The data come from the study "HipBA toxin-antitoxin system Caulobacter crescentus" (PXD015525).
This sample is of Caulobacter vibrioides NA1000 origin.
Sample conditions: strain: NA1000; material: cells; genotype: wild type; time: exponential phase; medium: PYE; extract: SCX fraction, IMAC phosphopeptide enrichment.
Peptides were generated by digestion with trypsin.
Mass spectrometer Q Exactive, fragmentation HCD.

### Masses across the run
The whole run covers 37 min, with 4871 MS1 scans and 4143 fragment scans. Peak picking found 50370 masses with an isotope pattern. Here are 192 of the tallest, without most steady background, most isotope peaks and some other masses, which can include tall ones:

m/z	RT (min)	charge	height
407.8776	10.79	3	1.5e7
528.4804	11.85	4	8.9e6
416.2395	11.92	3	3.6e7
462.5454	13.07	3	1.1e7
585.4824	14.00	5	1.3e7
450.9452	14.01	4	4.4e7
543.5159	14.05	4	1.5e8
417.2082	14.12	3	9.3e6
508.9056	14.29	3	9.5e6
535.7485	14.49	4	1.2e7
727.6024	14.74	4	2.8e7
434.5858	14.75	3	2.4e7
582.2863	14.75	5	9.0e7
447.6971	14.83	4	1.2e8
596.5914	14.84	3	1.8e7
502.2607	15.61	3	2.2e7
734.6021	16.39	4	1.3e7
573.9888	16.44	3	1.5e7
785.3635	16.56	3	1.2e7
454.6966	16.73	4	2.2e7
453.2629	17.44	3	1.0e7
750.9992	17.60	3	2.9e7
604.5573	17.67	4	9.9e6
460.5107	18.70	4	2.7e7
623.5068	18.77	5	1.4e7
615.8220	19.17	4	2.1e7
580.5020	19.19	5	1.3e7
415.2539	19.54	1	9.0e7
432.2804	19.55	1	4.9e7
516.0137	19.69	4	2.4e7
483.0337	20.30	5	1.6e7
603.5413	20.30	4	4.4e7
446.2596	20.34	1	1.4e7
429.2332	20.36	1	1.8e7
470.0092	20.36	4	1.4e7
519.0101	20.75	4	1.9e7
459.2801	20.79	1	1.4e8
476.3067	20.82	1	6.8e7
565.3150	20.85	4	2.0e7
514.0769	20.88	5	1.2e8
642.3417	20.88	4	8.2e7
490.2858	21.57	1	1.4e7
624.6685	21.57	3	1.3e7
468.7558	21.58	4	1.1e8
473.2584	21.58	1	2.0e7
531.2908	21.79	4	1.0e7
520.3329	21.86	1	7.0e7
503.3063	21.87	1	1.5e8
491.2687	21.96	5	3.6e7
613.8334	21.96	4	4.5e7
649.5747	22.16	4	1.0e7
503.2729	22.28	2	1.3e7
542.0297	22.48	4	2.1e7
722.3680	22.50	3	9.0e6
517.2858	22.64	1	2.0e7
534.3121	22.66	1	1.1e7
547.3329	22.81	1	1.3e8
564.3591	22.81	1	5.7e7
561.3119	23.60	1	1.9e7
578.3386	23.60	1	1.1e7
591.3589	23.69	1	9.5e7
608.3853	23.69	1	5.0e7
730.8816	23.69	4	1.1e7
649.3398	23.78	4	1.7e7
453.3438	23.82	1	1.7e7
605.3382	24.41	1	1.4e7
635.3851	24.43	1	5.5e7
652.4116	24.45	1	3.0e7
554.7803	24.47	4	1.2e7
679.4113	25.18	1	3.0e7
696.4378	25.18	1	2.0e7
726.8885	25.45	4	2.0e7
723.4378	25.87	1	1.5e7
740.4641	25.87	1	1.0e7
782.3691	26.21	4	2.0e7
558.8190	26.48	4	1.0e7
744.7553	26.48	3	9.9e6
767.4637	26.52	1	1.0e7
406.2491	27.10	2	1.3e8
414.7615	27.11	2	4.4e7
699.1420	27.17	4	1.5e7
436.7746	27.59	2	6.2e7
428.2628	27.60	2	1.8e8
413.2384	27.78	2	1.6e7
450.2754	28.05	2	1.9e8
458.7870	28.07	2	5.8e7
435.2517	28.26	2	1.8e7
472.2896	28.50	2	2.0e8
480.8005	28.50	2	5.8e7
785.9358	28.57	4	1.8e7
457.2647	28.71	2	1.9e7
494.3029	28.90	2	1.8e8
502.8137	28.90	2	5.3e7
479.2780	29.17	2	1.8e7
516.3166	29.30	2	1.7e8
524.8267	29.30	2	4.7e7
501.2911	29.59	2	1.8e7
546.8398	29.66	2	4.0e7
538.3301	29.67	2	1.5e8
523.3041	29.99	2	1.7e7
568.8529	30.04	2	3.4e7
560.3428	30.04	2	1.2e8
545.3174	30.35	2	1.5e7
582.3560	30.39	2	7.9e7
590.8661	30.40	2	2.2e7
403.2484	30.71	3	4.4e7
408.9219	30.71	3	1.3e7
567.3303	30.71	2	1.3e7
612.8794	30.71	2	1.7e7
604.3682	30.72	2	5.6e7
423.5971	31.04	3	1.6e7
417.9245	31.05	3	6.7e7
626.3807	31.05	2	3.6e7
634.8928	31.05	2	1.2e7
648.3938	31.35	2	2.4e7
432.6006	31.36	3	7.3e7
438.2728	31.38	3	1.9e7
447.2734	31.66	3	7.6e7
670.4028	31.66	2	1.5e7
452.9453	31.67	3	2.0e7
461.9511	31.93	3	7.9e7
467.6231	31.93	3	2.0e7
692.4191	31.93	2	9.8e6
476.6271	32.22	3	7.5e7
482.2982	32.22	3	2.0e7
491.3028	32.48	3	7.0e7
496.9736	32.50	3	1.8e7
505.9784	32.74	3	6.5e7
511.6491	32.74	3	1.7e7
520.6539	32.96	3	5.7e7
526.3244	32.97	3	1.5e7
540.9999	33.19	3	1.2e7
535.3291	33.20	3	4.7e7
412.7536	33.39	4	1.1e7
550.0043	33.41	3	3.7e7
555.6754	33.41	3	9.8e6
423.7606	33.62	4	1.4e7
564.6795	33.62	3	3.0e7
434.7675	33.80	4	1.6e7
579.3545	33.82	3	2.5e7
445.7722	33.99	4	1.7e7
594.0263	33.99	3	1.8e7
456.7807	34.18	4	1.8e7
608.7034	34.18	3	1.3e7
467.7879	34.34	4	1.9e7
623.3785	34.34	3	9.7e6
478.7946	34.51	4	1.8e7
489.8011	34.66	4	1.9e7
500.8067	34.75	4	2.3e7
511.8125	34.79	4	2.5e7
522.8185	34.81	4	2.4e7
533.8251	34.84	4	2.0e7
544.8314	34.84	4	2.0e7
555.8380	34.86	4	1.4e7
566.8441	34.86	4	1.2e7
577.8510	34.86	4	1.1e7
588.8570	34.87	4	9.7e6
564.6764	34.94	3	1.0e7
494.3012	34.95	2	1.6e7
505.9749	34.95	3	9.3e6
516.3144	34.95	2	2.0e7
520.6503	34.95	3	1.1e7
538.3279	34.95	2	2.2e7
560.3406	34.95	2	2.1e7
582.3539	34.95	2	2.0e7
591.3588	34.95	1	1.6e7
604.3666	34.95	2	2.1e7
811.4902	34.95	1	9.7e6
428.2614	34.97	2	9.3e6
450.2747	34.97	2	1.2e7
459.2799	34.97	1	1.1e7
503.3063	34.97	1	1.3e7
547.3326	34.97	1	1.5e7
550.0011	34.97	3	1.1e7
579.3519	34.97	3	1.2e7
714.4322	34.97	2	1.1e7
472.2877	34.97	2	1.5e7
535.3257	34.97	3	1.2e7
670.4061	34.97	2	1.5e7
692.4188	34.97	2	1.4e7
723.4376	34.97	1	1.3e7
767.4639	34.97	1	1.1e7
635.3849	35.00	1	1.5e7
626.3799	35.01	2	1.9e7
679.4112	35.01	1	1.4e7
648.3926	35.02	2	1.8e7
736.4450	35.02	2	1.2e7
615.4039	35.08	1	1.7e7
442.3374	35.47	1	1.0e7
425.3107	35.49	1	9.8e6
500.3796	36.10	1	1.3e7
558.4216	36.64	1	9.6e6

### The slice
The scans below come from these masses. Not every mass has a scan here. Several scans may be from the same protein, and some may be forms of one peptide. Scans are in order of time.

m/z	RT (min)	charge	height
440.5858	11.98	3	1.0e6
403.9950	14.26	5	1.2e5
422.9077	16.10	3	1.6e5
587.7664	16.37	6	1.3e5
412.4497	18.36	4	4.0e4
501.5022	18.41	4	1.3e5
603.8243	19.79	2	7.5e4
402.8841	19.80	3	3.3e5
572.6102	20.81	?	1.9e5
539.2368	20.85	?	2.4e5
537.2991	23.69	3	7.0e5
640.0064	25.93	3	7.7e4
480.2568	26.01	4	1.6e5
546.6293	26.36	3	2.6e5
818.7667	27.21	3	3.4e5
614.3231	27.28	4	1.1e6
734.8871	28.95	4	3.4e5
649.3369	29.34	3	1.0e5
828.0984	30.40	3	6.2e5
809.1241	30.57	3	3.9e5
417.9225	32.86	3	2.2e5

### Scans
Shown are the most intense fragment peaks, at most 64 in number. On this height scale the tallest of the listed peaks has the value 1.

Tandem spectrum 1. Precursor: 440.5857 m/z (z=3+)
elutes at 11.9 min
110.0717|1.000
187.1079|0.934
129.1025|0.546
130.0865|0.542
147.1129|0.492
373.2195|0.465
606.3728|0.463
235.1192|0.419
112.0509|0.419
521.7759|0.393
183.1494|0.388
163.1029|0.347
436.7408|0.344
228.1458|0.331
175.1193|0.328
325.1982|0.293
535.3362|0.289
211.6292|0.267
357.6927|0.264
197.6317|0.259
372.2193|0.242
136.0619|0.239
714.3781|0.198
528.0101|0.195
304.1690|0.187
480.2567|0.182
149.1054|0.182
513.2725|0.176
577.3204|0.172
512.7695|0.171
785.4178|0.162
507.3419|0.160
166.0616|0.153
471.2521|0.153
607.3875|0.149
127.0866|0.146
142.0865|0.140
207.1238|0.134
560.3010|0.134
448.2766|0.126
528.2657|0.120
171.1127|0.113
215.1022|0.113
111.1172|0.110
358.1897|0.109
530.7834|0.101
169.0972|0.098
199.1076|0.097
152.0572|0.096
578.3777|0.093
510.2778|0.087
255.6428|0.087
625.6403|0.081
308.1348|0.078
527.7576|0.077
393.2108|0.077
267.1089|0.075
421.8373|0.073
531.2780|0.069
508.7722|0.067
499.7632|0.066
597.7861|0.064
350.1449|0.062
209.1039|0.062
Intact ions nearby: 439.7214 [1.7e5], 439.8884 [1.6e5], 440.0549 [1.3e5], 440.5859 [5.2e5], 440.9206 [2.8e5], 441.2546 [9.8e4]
Identified fragments: 147.1129: y1 +K, 448.2766: y4 +STL, 577.3204: y5 +E, 714.3781: y6 +H, 357.6927: y6²⁺, 785.4178: y7 +A, 393.2108: y7²⁺, 228.1458: b2 +RA, 325.1982: b3 +P, 163.1029: b3²⁺, 211.6292: b4²⁺ +P, 535.3362: b5 +I, 606.3728: b6 +A, 372.2193: b7²⁺ +H, 436.7408: b8²⁺ +E, 480.2567: b9²⁺ +S, 530.7834: b10²⁺ +T, 129.1025: y1-H2O, 130.0865: y1-NH3, 471.2521: b9-H2O²⁺, 521.7759: b10-H2O²⁺, 507.3419: a5, 578.3777: a6, 169.0972: AP internal, 209.1039: AH internal, 267.1089: HE internal, 110.0717: immonium H
Proposed peptide: RAPPIAHESTLK
P(correct): 99%
Also possible: n/a

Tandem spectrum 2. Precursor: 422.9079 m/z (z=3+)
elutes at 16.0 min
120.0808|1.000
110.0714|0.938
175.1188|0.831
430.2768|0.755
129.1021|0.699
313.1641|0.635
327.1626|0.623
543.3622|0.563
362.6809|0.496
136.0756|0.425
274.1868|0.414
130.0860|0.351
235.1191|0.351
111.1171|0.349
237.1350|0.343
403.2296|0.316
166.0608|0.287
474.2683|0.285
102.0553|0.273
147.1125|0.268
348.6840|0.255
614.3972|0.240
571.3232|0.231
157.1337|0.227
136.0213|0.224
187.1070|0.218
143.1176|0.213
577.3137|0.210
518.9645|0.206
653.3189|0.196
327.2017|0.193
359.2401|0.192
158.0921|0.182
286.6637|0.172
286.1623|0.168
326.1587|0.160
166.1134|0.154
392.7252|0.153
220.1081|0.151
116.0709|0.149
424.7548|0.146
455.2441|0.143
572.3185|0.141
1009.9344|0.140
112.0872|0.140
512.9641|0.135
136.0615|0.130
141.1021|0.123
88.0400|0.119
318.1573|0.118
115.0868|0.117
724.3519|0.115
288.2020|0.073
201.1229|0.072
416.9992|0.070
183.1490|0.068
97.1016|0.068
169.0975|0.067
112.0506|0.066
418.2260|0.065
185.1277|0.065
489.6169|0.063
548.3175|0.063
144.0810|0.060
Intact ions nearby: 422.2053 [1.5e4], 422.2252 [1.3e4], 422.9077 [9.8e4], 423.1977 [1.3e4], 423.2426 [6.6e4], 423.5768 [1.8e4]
Identified fragments: 175.1188: y1 +R, 288.2020: y2 +I, 359.2401: y3 +A, 430.2768: y4 +A, 543.3622: y5 +L, 614.3972: y6 +A, 577.3137: y10²⁺, 201.1229: b3²⁺ +IMR, 653.3189: b5 +DH, 327.1626: b5²⁺, 724.3519: b6 +A, 362.6809: b6²⁺, 158.0921: y1-NH3, 318.1573: b5-H2O²⁺, 327.2017: ALAA internal, 88.0400: immonium D, 110.0714: immonium H, 112.0872: immonium R-NH3
Proposed peptide: IMRDHALAAIR
P(correct): 99%
Also possible: n/a

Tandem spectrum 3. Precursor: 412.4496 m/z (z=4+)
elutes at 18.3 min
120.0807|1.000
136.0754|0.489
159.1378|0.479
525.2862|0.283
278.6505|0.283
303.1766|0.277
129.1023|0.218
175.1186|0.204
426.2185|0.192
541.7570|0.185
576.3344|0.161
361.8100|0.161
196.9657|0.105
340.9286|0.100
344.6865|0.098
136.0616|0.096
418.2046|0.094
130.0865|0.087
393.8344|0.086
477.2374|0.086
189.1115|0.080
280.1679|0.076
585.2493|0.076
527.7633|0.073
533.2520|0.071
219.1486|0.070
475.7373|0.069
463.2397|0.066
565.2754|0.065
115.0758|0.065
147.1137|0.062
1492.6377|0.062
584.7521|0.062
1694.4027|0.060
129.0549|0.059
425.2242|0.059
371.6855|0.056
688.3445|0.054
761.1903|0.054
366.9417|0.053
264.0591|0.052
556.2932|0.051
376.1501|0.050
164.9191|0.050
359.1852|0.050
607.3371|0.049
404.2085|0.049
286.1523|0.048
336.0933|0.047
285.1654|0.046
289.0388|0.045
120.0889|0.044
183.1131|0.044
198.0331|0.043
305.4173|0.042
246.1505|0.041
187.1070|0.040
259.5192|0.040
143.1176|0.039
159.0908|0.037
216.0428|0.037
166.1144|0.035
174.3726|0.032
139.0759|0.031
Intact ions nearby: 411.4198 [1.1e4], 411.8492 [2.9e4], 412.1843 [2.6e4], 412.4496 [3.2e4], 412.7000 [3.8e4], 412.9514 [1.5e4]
Identified fragments: 175.1186: y1 +R, 303.1766: y2 +Q, 418.2046: y3 +D, 565.2754: y4 +F, 556.2932: b4, 278.6505: b4²⁺, 371.6855: b5²⁺ +W, 477.2374: b8²⁺ +PGG, 541.7570: b9²⁺ +E, 285.1654: y2-H2O, 286.1523: y2-NH3, 120.0807: immonium F, 159.0908: immonium W
Proposed peptide: RRQDWPGGEFDQR
P(correct): 99%
Also possible: n/a

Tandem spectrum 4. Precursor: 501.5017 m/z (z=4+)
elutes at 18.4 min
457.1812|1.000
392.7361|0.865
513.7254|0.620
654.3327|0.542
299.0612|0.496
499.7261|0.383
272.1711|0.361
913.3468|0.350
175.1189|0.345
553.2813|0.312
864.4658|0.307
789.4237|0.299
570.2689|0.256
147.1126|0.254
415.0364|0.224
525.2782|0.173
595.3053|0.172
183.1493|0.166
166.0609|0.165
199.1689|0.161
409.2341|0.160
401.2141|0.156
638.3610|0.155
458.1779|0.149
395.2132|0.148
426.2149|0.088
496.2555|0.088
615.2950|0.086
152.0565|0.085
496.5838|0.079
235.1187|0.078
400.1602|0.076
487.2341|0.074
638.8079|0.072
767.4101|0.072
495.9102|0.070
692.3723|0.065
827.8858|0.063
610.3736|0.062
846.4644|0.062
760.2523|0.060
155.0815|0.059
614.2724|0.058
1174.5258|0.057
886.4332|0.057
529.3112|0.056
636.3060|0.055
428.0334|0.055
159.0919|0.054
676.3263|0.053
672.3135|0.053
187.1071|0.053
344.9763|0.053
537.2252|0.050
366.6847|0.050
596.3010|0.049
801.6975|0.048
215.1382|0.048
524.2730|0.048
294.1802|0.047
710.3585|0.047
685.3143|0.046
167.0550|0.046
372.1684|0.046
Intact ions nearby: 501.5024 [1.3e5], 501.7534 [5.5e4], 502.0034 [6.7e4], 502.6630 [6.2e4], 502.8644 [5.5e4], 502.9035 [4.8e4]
Identified fragments: 175.1189: y1 +R, 409.2341: y3 +PH, 496.2555: y4 +S, 553.2813: y5 +G, 654.3327: y6 +T, 767.4101: y7 +I, 864.4658: y8 +P, 400.1602: b7²⁺, 913.3468: b8 +N, 457.1812: b8²⁺, 513.7254: b9²⁺ +I, 570.2689: b10²⁺ +L, 846.4644: y8-H2O
Proposed peptide: HDRMSGDNILPITGSPHR
P(correct): 99%
Also possible: n/a

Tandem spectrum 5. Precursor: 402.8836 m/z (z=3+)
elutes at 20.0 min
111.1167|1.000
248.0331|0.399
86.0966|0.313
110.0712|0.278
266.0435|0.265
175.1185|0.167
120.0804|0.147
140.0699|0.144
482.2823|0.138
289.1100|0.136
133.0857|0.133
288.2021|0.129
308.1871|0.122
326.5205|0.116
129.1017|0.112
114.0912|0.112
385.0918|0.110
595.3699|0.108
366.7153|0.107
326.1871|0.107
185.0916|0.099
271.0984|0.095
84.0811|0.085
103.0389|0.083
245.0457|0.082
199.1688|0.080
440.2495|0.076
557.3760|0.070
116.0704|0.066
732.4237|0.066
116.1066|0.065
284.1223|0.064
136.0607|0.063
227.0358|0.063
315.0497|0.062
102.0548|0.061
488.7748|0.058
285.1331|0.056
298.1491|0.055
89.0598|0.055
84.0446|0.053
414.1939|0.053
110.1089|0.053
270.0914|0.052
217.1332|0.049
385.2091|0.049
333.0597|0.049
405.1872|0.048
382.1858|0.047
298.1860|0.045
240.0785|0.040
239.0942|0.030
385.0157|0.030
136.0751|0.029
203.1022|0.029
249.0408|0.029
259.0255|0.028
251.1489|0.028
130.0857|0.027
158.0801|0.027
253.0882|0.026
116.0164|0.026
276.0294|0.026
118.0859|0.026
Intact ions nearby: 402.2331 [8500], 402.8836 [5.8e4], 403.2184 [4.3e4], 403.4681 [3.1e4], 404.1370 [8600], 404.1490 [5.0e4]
Identified fragments: 175.1185: y1 +R, 288.2021: y2 +L, 482.2823: y4 +GH, 595.3699: y5 +L, 298.1860: y5²⁺, 732.4237: y6 +H, 366.7153: y6²⁺, 440.2495: y7²⁺ +F, 488.7748: y8²⁺ +P, 326.1871: y8³⁺, 102.0548: a1, 203.1022: a2, 382.1858: PFH internal, 84.0446: immonium E-H2O, 86.0966: immonium L/I, 110.0712: immonium H, 120.0804: immonium F, 326.5205: y8³⁺+i
Proposed peptide: ETPFHLGHLR
P(correct): 99%
Also possible: n/a

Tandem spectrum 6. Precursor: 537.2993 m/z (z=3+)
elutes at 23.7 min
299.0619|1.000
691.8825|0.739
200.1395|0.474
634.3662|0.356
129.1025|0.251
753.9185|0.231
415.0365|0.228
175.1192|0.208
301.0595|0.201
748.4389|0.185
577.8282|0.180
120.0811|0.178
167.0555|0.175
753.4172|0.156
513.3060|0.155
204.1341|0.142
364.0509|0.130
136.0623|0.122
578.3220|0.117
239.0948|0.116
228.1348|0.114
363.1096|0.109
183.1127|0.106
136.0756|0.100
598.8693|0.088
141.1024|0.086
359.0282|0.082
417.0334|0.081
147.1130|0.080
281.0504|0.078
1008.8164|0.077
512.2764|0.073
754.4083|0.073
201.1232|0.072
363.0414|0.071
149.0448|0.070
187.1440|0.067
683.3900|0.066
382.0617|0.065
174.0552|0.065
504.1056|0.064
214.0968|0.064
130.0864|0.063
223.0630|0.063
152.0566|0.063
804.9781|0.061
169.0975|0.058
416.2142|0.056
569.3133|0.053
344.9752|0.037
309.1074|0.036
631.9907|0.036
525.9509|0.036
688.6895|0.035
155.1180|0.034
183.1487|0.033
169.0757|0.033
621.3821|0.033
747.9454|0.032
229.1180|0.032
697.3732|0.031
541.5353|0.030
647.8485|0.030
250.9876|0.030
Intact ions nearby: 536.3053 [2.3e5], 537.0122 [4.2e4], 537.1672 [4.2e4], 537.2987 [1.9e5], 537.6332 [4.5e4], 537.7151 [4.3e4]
Identified fragments: 175.1192: y1 +R, 621.3821: y5, 513.3060: y8²⁺ +TRF, 577.8282: y9²⁺ +E, 634.3662: y10²⁺ +I, 691.8825: y11²⁺ +D, 228.1348: b2 +NL, 569.3133: y9-NH3²⁺, 200.1395: a2, 120.0811: immonium F
Proposed peptide: NLDIETRFPHLVR
P(correct): 99%
Also possible: n/a

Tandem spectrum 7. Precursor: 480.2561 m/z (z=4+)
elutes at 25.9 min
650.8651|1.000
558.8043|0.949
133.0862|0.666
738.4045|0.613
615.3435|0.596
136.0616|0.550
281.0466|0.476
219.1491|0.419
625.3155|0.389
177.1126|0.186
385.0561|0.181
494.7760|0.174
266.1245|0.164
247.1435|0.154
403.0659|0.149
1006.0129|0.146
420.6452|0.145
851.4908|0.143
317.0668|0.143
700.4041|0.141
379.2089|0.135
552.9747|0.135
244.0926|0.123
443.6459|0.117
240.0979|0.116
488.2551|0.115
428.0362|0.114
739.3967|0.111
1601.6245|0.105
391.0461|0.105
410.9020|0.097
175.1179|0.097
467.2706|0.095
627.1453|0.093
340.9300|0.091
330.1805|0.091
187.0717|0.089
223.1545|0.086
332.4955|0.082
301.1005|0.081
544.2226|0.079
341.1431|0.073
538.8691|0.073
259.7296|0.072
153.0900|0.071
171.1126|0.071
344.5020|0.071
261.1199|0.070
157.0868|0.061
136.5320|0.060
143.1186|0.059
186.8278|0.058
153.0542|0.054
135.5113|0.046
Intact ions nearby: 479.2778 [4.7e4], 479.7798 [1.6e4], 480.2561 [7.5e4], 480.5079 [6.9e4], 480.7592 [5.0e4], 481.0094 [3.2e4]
Identified fragments: 175.1179: y1 +R, 488.2551: y4 +QGQ, 625.3155: y5 +H, 738.4045: y6 +L, 851.4908: y7 +L, 494.7760: y8²⁺ +H, 330.1805: y8³⁺, 558.8043: y10²⁺ +GA, 615.3435: y11²⁺ +L, 650.8651: y12²⁺ +A, 700.4041: y13²⁺ +V, 467.2706: y13³⁺, 244.0926: b3 +GGE, 143.1186: VA-CO internal, 171.1126: VA internal, 187.0717: GE internal, 219.1491: FV-CO internal, 247.1435: FV internal, 266.1245: HQ internal, 379.2089: LHQ internal
Proposed peptide: GGEQFVALGAHLLHQGQR
P(correct): 99%
Also possible: n/a

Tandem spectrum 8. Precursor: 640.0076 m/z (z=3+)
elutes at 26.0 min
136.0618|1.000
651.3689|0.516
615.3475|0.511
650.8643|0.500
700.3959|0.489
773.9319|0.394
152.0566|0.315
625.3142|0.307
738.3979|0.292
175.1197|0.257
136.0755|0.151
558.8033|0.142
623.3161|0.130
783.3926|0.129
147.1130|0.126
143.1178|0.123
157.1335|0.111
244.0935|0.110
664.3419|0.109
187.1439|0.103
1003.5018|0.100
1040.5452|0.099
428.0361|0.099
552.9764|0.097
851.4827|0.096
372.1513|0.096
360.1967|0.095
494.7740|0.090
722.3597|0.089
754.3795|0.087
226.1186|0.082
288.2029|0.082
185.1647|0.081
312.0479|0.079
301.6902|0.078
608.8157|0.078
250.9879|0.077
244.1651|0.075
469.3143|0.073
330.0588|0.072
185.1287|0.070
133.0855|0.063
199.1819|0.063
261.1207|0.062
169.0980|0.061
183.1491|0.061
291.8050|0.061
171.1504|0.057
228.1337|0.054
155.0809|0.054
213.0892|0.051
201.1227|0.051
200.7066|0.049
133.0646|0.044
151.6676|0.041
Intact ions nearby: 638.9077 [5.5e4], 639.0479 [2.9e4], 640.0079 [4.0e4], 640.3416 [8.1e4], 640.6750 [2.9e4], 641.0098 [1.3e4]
Same neutral mass as scan 7, in a different charge state and at about the same time. Recurring here: that scan's y5, y6, y7, y8²⁺, y10²⁺, y11²⁺, y12²⁺ and y13²⁺.
Identified fragments: 175.1197: y1 +R, 360.1967: y3 +GQ, 625.3142: y5 +HQ, 738.3979: y6 +L, 851.4827: y7 +L, 494.7740: y8²⁺ +H, 558.8033: y10²⁺ +GA, 615.3475: y11²⁺ +L, 650.8643: y12²⁺ +A, 700.3959: y13²⁺ +V, 773.9319: y14²⁺ +F, 244.0935: b3 +GGE, 372.1513: b4 +Q, 157.1335: AL-CO internal, 185.1287: AL internal, 651.3689: y12²⁺+i
Proposed peptide: GGEQFVALGAHLLHQGQR
P(correct): 99%
Also possible: n/a

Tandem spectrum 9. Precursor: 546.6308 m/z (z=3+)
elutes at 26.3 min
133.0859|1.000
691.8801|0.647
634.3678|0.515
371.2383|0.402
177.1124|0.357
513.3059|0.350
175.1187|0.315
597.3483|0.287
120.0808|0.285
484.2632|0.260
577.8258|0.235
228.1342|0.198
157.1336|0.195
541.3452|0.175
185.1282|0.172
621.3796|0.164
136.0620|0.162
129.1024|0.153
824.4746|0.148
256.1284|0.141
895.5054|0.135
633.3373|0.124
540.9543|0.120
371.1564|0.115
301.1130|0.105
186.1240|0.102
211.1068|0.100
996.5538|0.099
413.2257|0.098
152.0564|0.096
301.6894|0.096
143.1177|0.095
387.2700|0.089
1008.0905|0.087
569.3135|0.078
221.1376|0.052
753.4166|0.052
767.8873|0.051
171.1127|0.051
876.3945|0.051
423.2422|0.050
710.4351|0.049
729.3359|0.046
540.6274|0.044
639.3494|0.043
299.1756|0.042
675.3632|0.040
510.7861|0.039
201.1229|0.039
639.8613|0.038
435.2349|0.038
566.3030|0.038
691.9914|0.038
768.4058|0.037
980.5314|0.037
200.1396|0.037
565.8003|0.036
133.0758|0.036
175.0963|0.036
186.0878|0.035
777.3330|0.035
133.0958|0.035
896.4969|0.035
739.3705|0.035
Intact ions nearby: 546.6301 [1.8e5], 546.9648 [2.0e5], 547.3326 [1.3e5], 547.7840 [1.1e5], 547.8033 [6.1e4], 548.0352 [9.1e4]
Against scan 6, the neutral mass is about 27.99 Da heavier. The peaks in common include scan 6's y1, y5, y8²⁺, y9²⁺, y10²⁺ and y11²⁺. Shifted by that mass: scan 6's b2 to 256.1284.
Identified fragments: 175.1187: y1 +R, 387.2700: y3 +LV, 621.3796: y5 +PH, 513.3059: y8²⁺ +TRF, 577.8258: y9²⁺ +E, 634.3678: y10²⁺ +I, 691.8801: y11²⁺ +D, 256.1284: b2 +[Formyl]-NL, 371.1564: b3 +D, 569.3135: y9-NH3²⁺, 228.1342: a2, 540.6274: parent-H2O³⁺, 540.9543: parent-NH3³⁺, 120.0808: immonium F
Proposed peptide: [Formyl]-NLDIETRFPHLVR
P(correct): 75%
Also possible: other [25%]

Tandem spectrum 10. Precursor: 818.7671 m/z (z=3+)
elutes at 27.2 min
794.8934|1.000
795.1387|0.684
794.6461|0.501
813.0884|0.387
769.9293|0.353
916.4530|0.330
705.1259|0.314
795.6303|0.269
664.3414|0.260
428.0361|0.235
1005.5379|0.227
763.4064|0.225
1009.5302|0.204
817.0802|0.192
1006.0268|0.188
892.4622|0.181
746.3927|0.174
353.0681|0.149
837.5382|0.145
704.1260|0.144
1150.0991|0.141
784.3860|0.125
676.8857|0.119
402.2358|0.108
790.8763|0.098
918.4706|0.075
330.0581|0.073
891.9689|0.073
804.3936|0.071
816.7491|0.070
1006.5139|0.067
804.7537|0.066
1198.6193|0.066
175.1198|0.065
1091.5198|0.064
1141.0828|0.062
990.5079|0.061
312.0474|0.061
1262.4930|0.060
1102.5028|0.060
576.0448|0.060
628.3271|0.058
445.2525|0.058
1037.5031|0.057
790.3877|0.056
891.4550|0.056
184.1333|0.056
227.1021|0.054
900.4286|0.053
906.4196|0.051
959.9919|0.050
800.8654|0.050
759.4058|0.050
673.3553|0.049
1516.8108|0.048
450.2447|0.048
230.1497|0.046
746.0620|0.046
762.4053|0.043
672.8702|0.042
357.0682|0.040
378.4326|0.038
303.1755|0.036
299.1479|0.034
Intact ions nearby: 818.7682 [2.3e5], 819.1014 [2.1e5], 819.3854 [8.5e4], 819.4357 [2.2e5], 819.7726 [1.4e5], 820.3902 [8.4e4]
Identified fragments: 175.1198: y1 +R, 303.1755: y3 +AG, 445.2525: y5 +AA, 673.3553: y7 +VE, 916.4530: y9 +NE, 1102.5028: y11 +AD, 837.5382: b8, 676.8857: b12²⁺, 769.9293: b14²⁺ +AD, 891.4550: b16²⁺ +NE, 1005.5379: b18²⁺ +VE, 784.3860: y8-H2O, 800.8654: y15-NH3²⁺, 1141.0828: y22-NH3²⁺, 813.0884: parent-NH3³⁺
Proposed peptide: RLANVLGLPFRDADNEVEAAAGR
P(correct): 90%
Also possible: n/a

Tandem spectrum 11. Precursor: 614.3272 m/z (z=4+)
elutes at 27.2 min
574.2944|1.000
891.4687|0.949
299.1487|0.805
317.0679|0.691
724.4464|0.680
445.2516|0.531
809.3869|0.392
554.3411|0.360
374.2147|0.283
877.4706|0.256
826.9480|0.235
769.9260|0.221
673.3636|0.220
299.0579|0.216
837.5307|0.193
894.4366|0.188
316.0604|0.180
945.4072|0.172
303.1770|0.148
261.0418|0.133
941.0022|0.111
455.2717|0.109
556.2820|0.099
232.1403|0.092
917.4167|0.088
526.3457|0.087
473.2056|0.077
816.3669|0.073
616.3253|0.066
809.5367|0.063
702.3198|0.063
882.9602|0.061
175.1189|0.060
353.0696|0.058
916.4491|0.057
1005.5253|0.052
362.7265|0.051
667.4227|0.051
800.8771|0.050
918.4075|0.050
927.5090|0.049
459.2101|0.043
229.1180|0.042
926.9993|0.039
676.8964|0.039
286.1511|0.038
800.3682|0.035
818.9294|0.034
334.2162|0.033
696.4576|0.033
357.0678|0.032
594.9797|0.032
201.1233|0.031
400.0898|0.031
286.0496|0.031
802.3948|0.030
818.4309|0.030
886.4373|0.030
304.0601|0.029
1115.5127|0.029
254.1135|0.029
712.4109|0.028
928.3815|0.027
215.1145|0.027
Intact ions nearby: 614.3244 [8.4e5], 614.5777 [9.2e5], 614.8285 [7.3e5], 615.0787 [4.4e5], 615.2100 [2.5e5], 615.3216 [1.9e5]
The same neutral mass as scan 10, at another charge and at about the same time. The peaks in common include scan 10's b14²⁺, b16²⁺, b18²⁺, y1, y3, y5, y7 and y9.
Identified fragments: 175.1189: y1 +R, 232.1403: y2 +G, 303.1770: y3 +A, 374.2147: y4 +A, 445.2516: y5 +A, 574.2944: y6 +E, 673.3636: y7 +V, 916.4491: y9 +NE, 809.3869: y15²⁺, 894.4366: y17²⁺ +GL, 455.2717: b4, 554.3411: b5 +V, 667.4227: b6 +L, 334.2162: b6²⁺, 724.4464: b7 +G, 362.7265: b7²⁺, 837.5307: b8 +L, 676.8964: b12²⁺, 712.4109: b13²⁺ +A, 769.9260: b14²⁺ +D, 826.9480: b15²⁺ +N, 891.4687: b16²⁺ +E, 941.0022: b17²⁺ +V, 1005.5253: b18²⁺ +E, 215.1145: y2-NH3, 286.1511: y3-NH3, 556.2820: y6-H2O, 800.8771: y15-NH3²⁺, 818.4309: b15-NH3²⁺, 882.9602: b16-NH3²⁺, 526.3457: a5, 809.5367: a8, 201.1233: EV-CO internal, 229.1180: EV internal, 702.3198: PFRDAD internal, 818.9294: b15-NH3²⁺+i
Proposed peptide: RLANVLGLPFRDADNEVEAAAGR
P(correct): 99%
Also possible: n/a

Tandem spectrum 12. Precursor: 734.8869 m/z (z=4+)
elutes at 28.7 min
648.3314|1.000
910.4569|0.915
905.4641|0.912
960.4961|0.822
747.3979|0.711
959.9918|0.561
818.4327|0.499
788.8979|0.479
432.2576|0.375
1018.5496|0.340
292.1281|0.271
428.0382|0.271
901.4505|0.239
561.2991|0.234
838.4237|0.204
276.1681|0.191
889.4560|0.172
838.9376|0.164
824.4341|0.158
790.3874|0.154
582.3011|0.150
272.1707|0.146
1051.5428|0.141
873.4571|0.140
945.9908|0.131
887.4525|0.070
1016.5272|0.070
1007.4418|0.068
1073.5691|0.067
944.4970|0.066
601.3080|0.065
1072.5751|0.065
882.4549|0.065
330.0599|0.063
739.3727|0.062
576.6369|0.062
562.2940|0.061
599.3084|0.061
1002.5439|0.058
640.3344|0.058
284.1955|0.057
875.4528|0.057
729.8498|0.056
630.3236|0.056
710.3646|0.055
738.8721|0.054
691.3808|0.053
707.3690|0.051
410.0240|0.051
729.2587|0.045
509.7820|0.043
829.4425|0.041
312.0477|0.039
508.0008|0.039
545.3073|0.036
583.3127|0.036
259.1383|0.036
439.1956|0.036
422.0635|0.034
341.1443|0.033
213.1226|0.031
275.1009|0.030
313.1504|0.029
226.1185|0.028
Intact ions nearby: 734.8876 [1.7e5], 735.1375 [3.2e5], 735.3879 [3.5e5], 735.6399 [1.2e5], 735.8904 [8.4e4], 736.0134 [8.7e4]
Identified fragments: 276.1681: y2 +TR, 432.2576: y4 +GV, 561.2991: y5 +E, 648.3314: y6 +S, 747.3979: y7 +V, 818.4327: y8 +A, 905.4641: y9 +S, 292.1281: b2 +YQ, 439.1956: b3 +F, 1018.5496: b8, 509.7820: b8²⁺, 583.3127: b9²⁺ +F, 788.8979: b14²⁺, 838.4237: b15²⁺ +V, 910.4569: b17²⁺ +SG, 959.9918: b18²⁺ +V, 640.3344: b18³⁺, 1016.5272: b19²⁺ +I, 259.1383: y2-NH3, 630.3236: y6-H2O, 887.4525: y9-H2O, 275.1009: b2-NH3, 829.4425: b15-H2O²⁺, 901.4505: b17-H2O²⁺, 1051.5428: b20-NH3²⁺, 226.1185: APG internal, 341.1443: PGGE internal, 960.4961: b18²⁺+i
Proposed peptide: YQFKPTRPFAPGGEVSGVISAVSEGVTR
P(correct): 99%
Also possible: n/a

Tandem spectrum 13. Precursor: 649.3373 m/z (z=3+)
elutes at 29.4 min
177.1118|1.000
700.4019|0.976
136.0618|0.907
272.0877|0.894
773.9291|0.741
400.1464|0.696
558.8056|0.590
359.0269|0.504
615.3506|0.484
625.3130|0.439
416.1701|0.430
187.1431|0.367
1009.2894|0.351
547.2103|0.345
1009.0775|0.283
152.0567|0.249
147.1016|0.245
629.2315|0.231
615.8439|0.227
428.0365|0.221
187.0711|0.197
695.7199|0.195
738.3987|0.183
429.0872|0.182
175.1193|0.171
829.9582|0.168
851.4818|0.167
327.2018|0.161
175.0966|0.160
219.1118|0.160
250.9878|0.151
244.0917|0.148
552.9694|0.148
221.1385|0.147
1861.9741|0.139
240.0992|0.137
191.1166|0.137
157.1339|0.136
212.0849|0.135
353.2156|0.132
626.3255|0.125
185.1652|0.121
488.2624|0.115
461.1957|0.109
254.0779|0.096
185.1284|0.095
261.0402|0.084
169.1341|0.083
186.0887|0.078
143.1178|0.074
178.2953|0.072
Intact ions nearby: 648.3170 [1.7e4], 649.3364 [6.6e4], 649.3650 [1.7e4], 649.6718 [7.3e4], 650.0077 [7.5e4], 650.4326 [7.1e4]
Against scan 8, the neutral mass is about 27.99 Da heavier. The peaks in common include that scan's y1, y5, y6, y7, y10²⁺, y11²⁺, y13²⁺ and y14²⁺. Moved by the same mass: that scan's b3 to 272.0877, b4 to 400.1464.
Identified fragments: 175.1193: y1 +R, 488.2624: y4 +QGQ, 625.3130: y5 +H, 738.3987: y6 +L, 851.4818: y7 +L, 558.8056: y10²⁺ +GAH, 615.3506: y11²⁺ +L, 700.4019: y13²⁺ +VA, 773.9291: y14²⁺ +F, 272.0877: b3 +[Formyl]-GGE, 400.1464: b4 +Q, 547.2103: b5 +F, 254.0779: b3-H2O, 244.0917: a3, 157.1339: AL-CO internal, 185.1284: AL internal, 186.0887: QG internal, 187.0711: GE internal
Proposed peptide: [Formyl]-GGEQFVALGAHLLHQGQR
P(correct): 85%
Also possible: other [15%]

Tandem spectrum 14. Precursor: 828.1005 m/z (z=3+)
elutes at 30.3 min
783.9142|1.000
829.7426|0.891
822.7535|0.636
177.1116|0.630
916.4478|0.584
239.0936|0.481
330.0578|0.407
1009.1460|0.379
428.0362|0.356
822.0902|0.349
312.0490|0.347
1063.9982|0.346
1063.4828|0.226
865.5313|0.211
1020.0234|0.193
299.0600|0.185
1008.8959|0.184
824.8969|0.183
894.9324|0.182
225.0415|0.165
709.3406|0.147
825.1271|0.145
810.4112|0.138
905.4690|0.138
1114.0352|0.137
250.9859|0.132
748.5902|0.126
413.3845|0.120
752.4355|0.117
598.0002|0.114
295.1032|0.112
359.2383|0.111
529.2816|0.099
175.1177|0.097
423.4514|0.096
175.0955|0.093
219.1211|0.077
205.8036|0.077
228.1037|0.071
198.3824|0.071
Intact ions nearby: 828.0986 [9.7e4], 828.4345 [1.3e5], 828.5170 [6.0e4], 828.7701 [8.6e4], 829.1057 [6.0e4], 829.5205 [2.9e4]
Identified fragments: no assignments
Proposed peptide: none found

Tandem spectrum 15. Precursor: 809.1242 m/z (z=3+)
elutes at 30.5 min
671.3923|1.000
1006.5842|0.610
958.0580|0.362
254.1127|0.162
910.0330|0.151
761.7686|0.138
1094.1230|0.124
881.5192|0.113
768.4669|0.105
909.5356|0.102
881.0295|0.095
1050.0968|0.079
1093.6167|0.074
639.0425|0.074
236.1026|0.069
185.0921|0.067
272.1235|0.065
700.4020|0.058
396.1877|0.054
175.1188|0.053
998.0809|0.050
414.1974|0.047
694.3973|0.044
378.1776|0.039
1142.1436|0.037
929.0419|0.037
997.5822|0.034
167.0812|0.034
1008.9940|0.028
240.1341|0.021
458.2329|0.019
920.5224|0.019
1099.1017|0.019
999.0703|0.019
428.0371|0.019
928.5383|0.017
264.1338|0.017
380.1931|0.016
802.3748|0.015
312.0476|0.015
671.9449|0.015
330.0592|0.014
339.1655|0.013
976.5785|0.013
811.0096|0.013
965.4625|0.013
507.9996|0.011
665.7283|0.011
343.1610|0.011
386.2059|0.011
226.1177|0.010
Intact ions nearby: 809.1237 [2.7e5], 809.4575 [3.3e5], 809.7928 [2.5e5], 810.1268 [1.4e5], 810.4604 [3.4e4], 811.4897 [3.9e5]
Identified fragments: 175.1188: y1 +R, 458.2329: y4 +PGE, 768.4669: y14²⁺, 881.0295: y16²⁺ +PQ, 909.5356: y17²⁺ +G, 958.0580: y18²⁺ +P, 1006.5842: y19²⁺ +P, 1050.0968: y20²⁺ +S, 1093.6167: y21²⁺ +S, 1142.1436: y22²⁺ +P, 761.7686: y22³⁺, 240.1341: b3 +AAP, 414.1974: b5 +SS, 997.5822: y19-H2O²⁺, 998.0809: y19-NH3²⁺, 396.1877: b5-H2O, 386.2059: a5, 167.0812: PS-H2O internal, 185.0921: PS internal, 226.1177: PQ internal, 254.1127: PSS-H2O internal, 272.1235: PSS internal, 339.1655: SPPG internal, 343.1610: APSS internal, 380.1931: PGPQ internal, 910.0330: y17²⁺+i, 1094.1230: y21²⁺+i
Proposed peptide: AAPSSPPGPQPLTLLGLTLRPGER
P(correct): 90%
Also possible: n/a

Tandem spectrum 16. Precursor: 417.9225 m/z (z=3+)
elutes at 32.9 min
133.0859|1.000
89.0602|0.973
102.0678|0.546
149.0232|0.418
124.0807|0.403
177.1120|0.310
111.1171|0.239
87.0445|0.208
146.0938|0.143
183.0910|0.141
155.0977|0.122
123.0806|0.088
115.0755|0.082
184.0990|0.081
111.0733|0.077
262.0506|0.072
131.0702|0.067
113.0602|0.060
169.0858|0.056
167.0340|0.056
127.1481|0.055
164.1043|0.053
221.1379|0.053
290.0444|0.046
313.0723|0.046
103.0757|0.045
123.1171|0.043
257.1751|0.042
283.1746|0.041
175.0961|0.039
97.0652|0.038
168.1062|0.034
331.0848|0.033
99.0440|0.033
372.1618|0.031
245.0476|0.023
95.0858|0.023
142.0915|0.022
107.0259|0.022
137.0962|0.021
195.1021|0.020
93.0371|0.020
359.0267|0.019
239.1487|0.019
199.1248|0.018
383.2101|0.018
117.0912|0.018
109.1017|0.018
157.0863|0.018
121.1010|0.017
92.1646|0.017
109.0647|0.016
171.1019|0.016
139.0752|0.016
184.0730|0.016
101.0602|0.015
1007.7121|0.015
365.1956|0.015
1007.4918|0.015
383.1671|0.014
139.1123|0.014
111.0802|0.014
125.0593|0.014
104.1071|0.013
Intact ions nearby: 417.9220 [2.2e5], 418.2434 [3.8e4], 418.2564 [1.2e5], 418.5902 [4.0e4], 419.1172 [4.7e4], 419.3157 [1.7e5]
Identified fragments: no assignments
Proposed peptide: no peptide assigned

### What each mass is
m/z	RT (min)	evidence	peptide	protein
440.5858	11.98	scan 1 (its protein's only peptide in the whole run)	RAPPIAHESTLK	peptidylprolyl isomerase (A0A0H3C5B3) (rests on one peptide)
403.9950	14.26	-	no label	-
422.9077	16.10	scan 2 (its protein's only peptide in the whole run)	IMRDHALAAIR	vanR (rests on one peptide)
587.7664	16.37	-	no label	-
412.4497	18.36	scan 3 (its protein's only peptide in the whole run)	RRQDWPGGEFDQR	DUF2855 domain-containing protein (A0A0H3CCH5) (rests on one peptide)
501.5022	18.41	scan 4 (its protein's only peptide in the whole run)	HDRMSGDNILPITGSPHR	Nucleoside-diphosphate-sugar epimerase (A0A0H3CAD1) (rests on one peptide)
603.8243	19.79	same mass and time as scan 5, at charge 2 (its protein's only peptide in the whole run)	ETPFHLGHLR	ubiX (rests on one peptide)
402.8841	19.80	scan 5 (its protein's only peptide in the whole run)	ETPFHLGHLR	ubiX (rests on one peptide)
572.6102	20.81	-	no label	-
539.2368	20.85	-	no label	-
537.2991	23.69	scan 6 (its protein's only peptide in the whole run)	NLDIETRFPHLVR	ligA (rests on one peptide)
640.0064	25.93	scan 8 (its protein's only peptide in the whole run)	GGEQFVALGAHLLHQGQR	Periplasmic multidrug efflux lipoprotein (A0A0H3C8Z7) (rests on one peptide)
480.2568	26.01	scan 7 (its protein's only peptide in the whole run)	GGEQFVALGAHLLHQGQR	Periplasmic multidrug efflux lipoprotein (A0A0H3C8Z7) (rests on one peptide)
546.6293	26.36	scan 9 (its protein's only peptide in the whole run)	[Formyl]-NLDIETRFPHLVR (uncertain)	ligA, if the peptide is right (rests on one peptide)
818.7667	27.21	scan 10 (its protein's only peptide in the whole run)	RLANVLGLPFRDADNEVEAAAGR	aroK (rests on one peptide)
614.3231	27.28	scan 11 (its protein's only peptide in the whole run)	RLANVLGLPFRDADNEVEAAAGR	aroK (rests on one peptide)
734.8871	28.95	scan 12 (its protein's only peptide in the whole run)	YQFKPTRPFAPGGEVSGVISAVSEGVTR	Quinone oxidoreductase (A0A0H3C4H1) (rests on one peptide)
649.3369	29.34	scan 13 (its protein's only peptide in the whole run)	[Formyl]-GGEQFVALGAHLLHQGQR	Periplasmic multidrug efflux lipoprotein (A0A0H3C8Z7) (rests on one peptide)
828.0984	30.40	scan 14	no label	-
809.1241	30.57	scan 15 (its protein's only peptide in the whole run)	AAPSSPPGPQPLTLLGLTLRPGER	cydC (rests on one peptide)
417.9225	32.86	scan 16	no label	-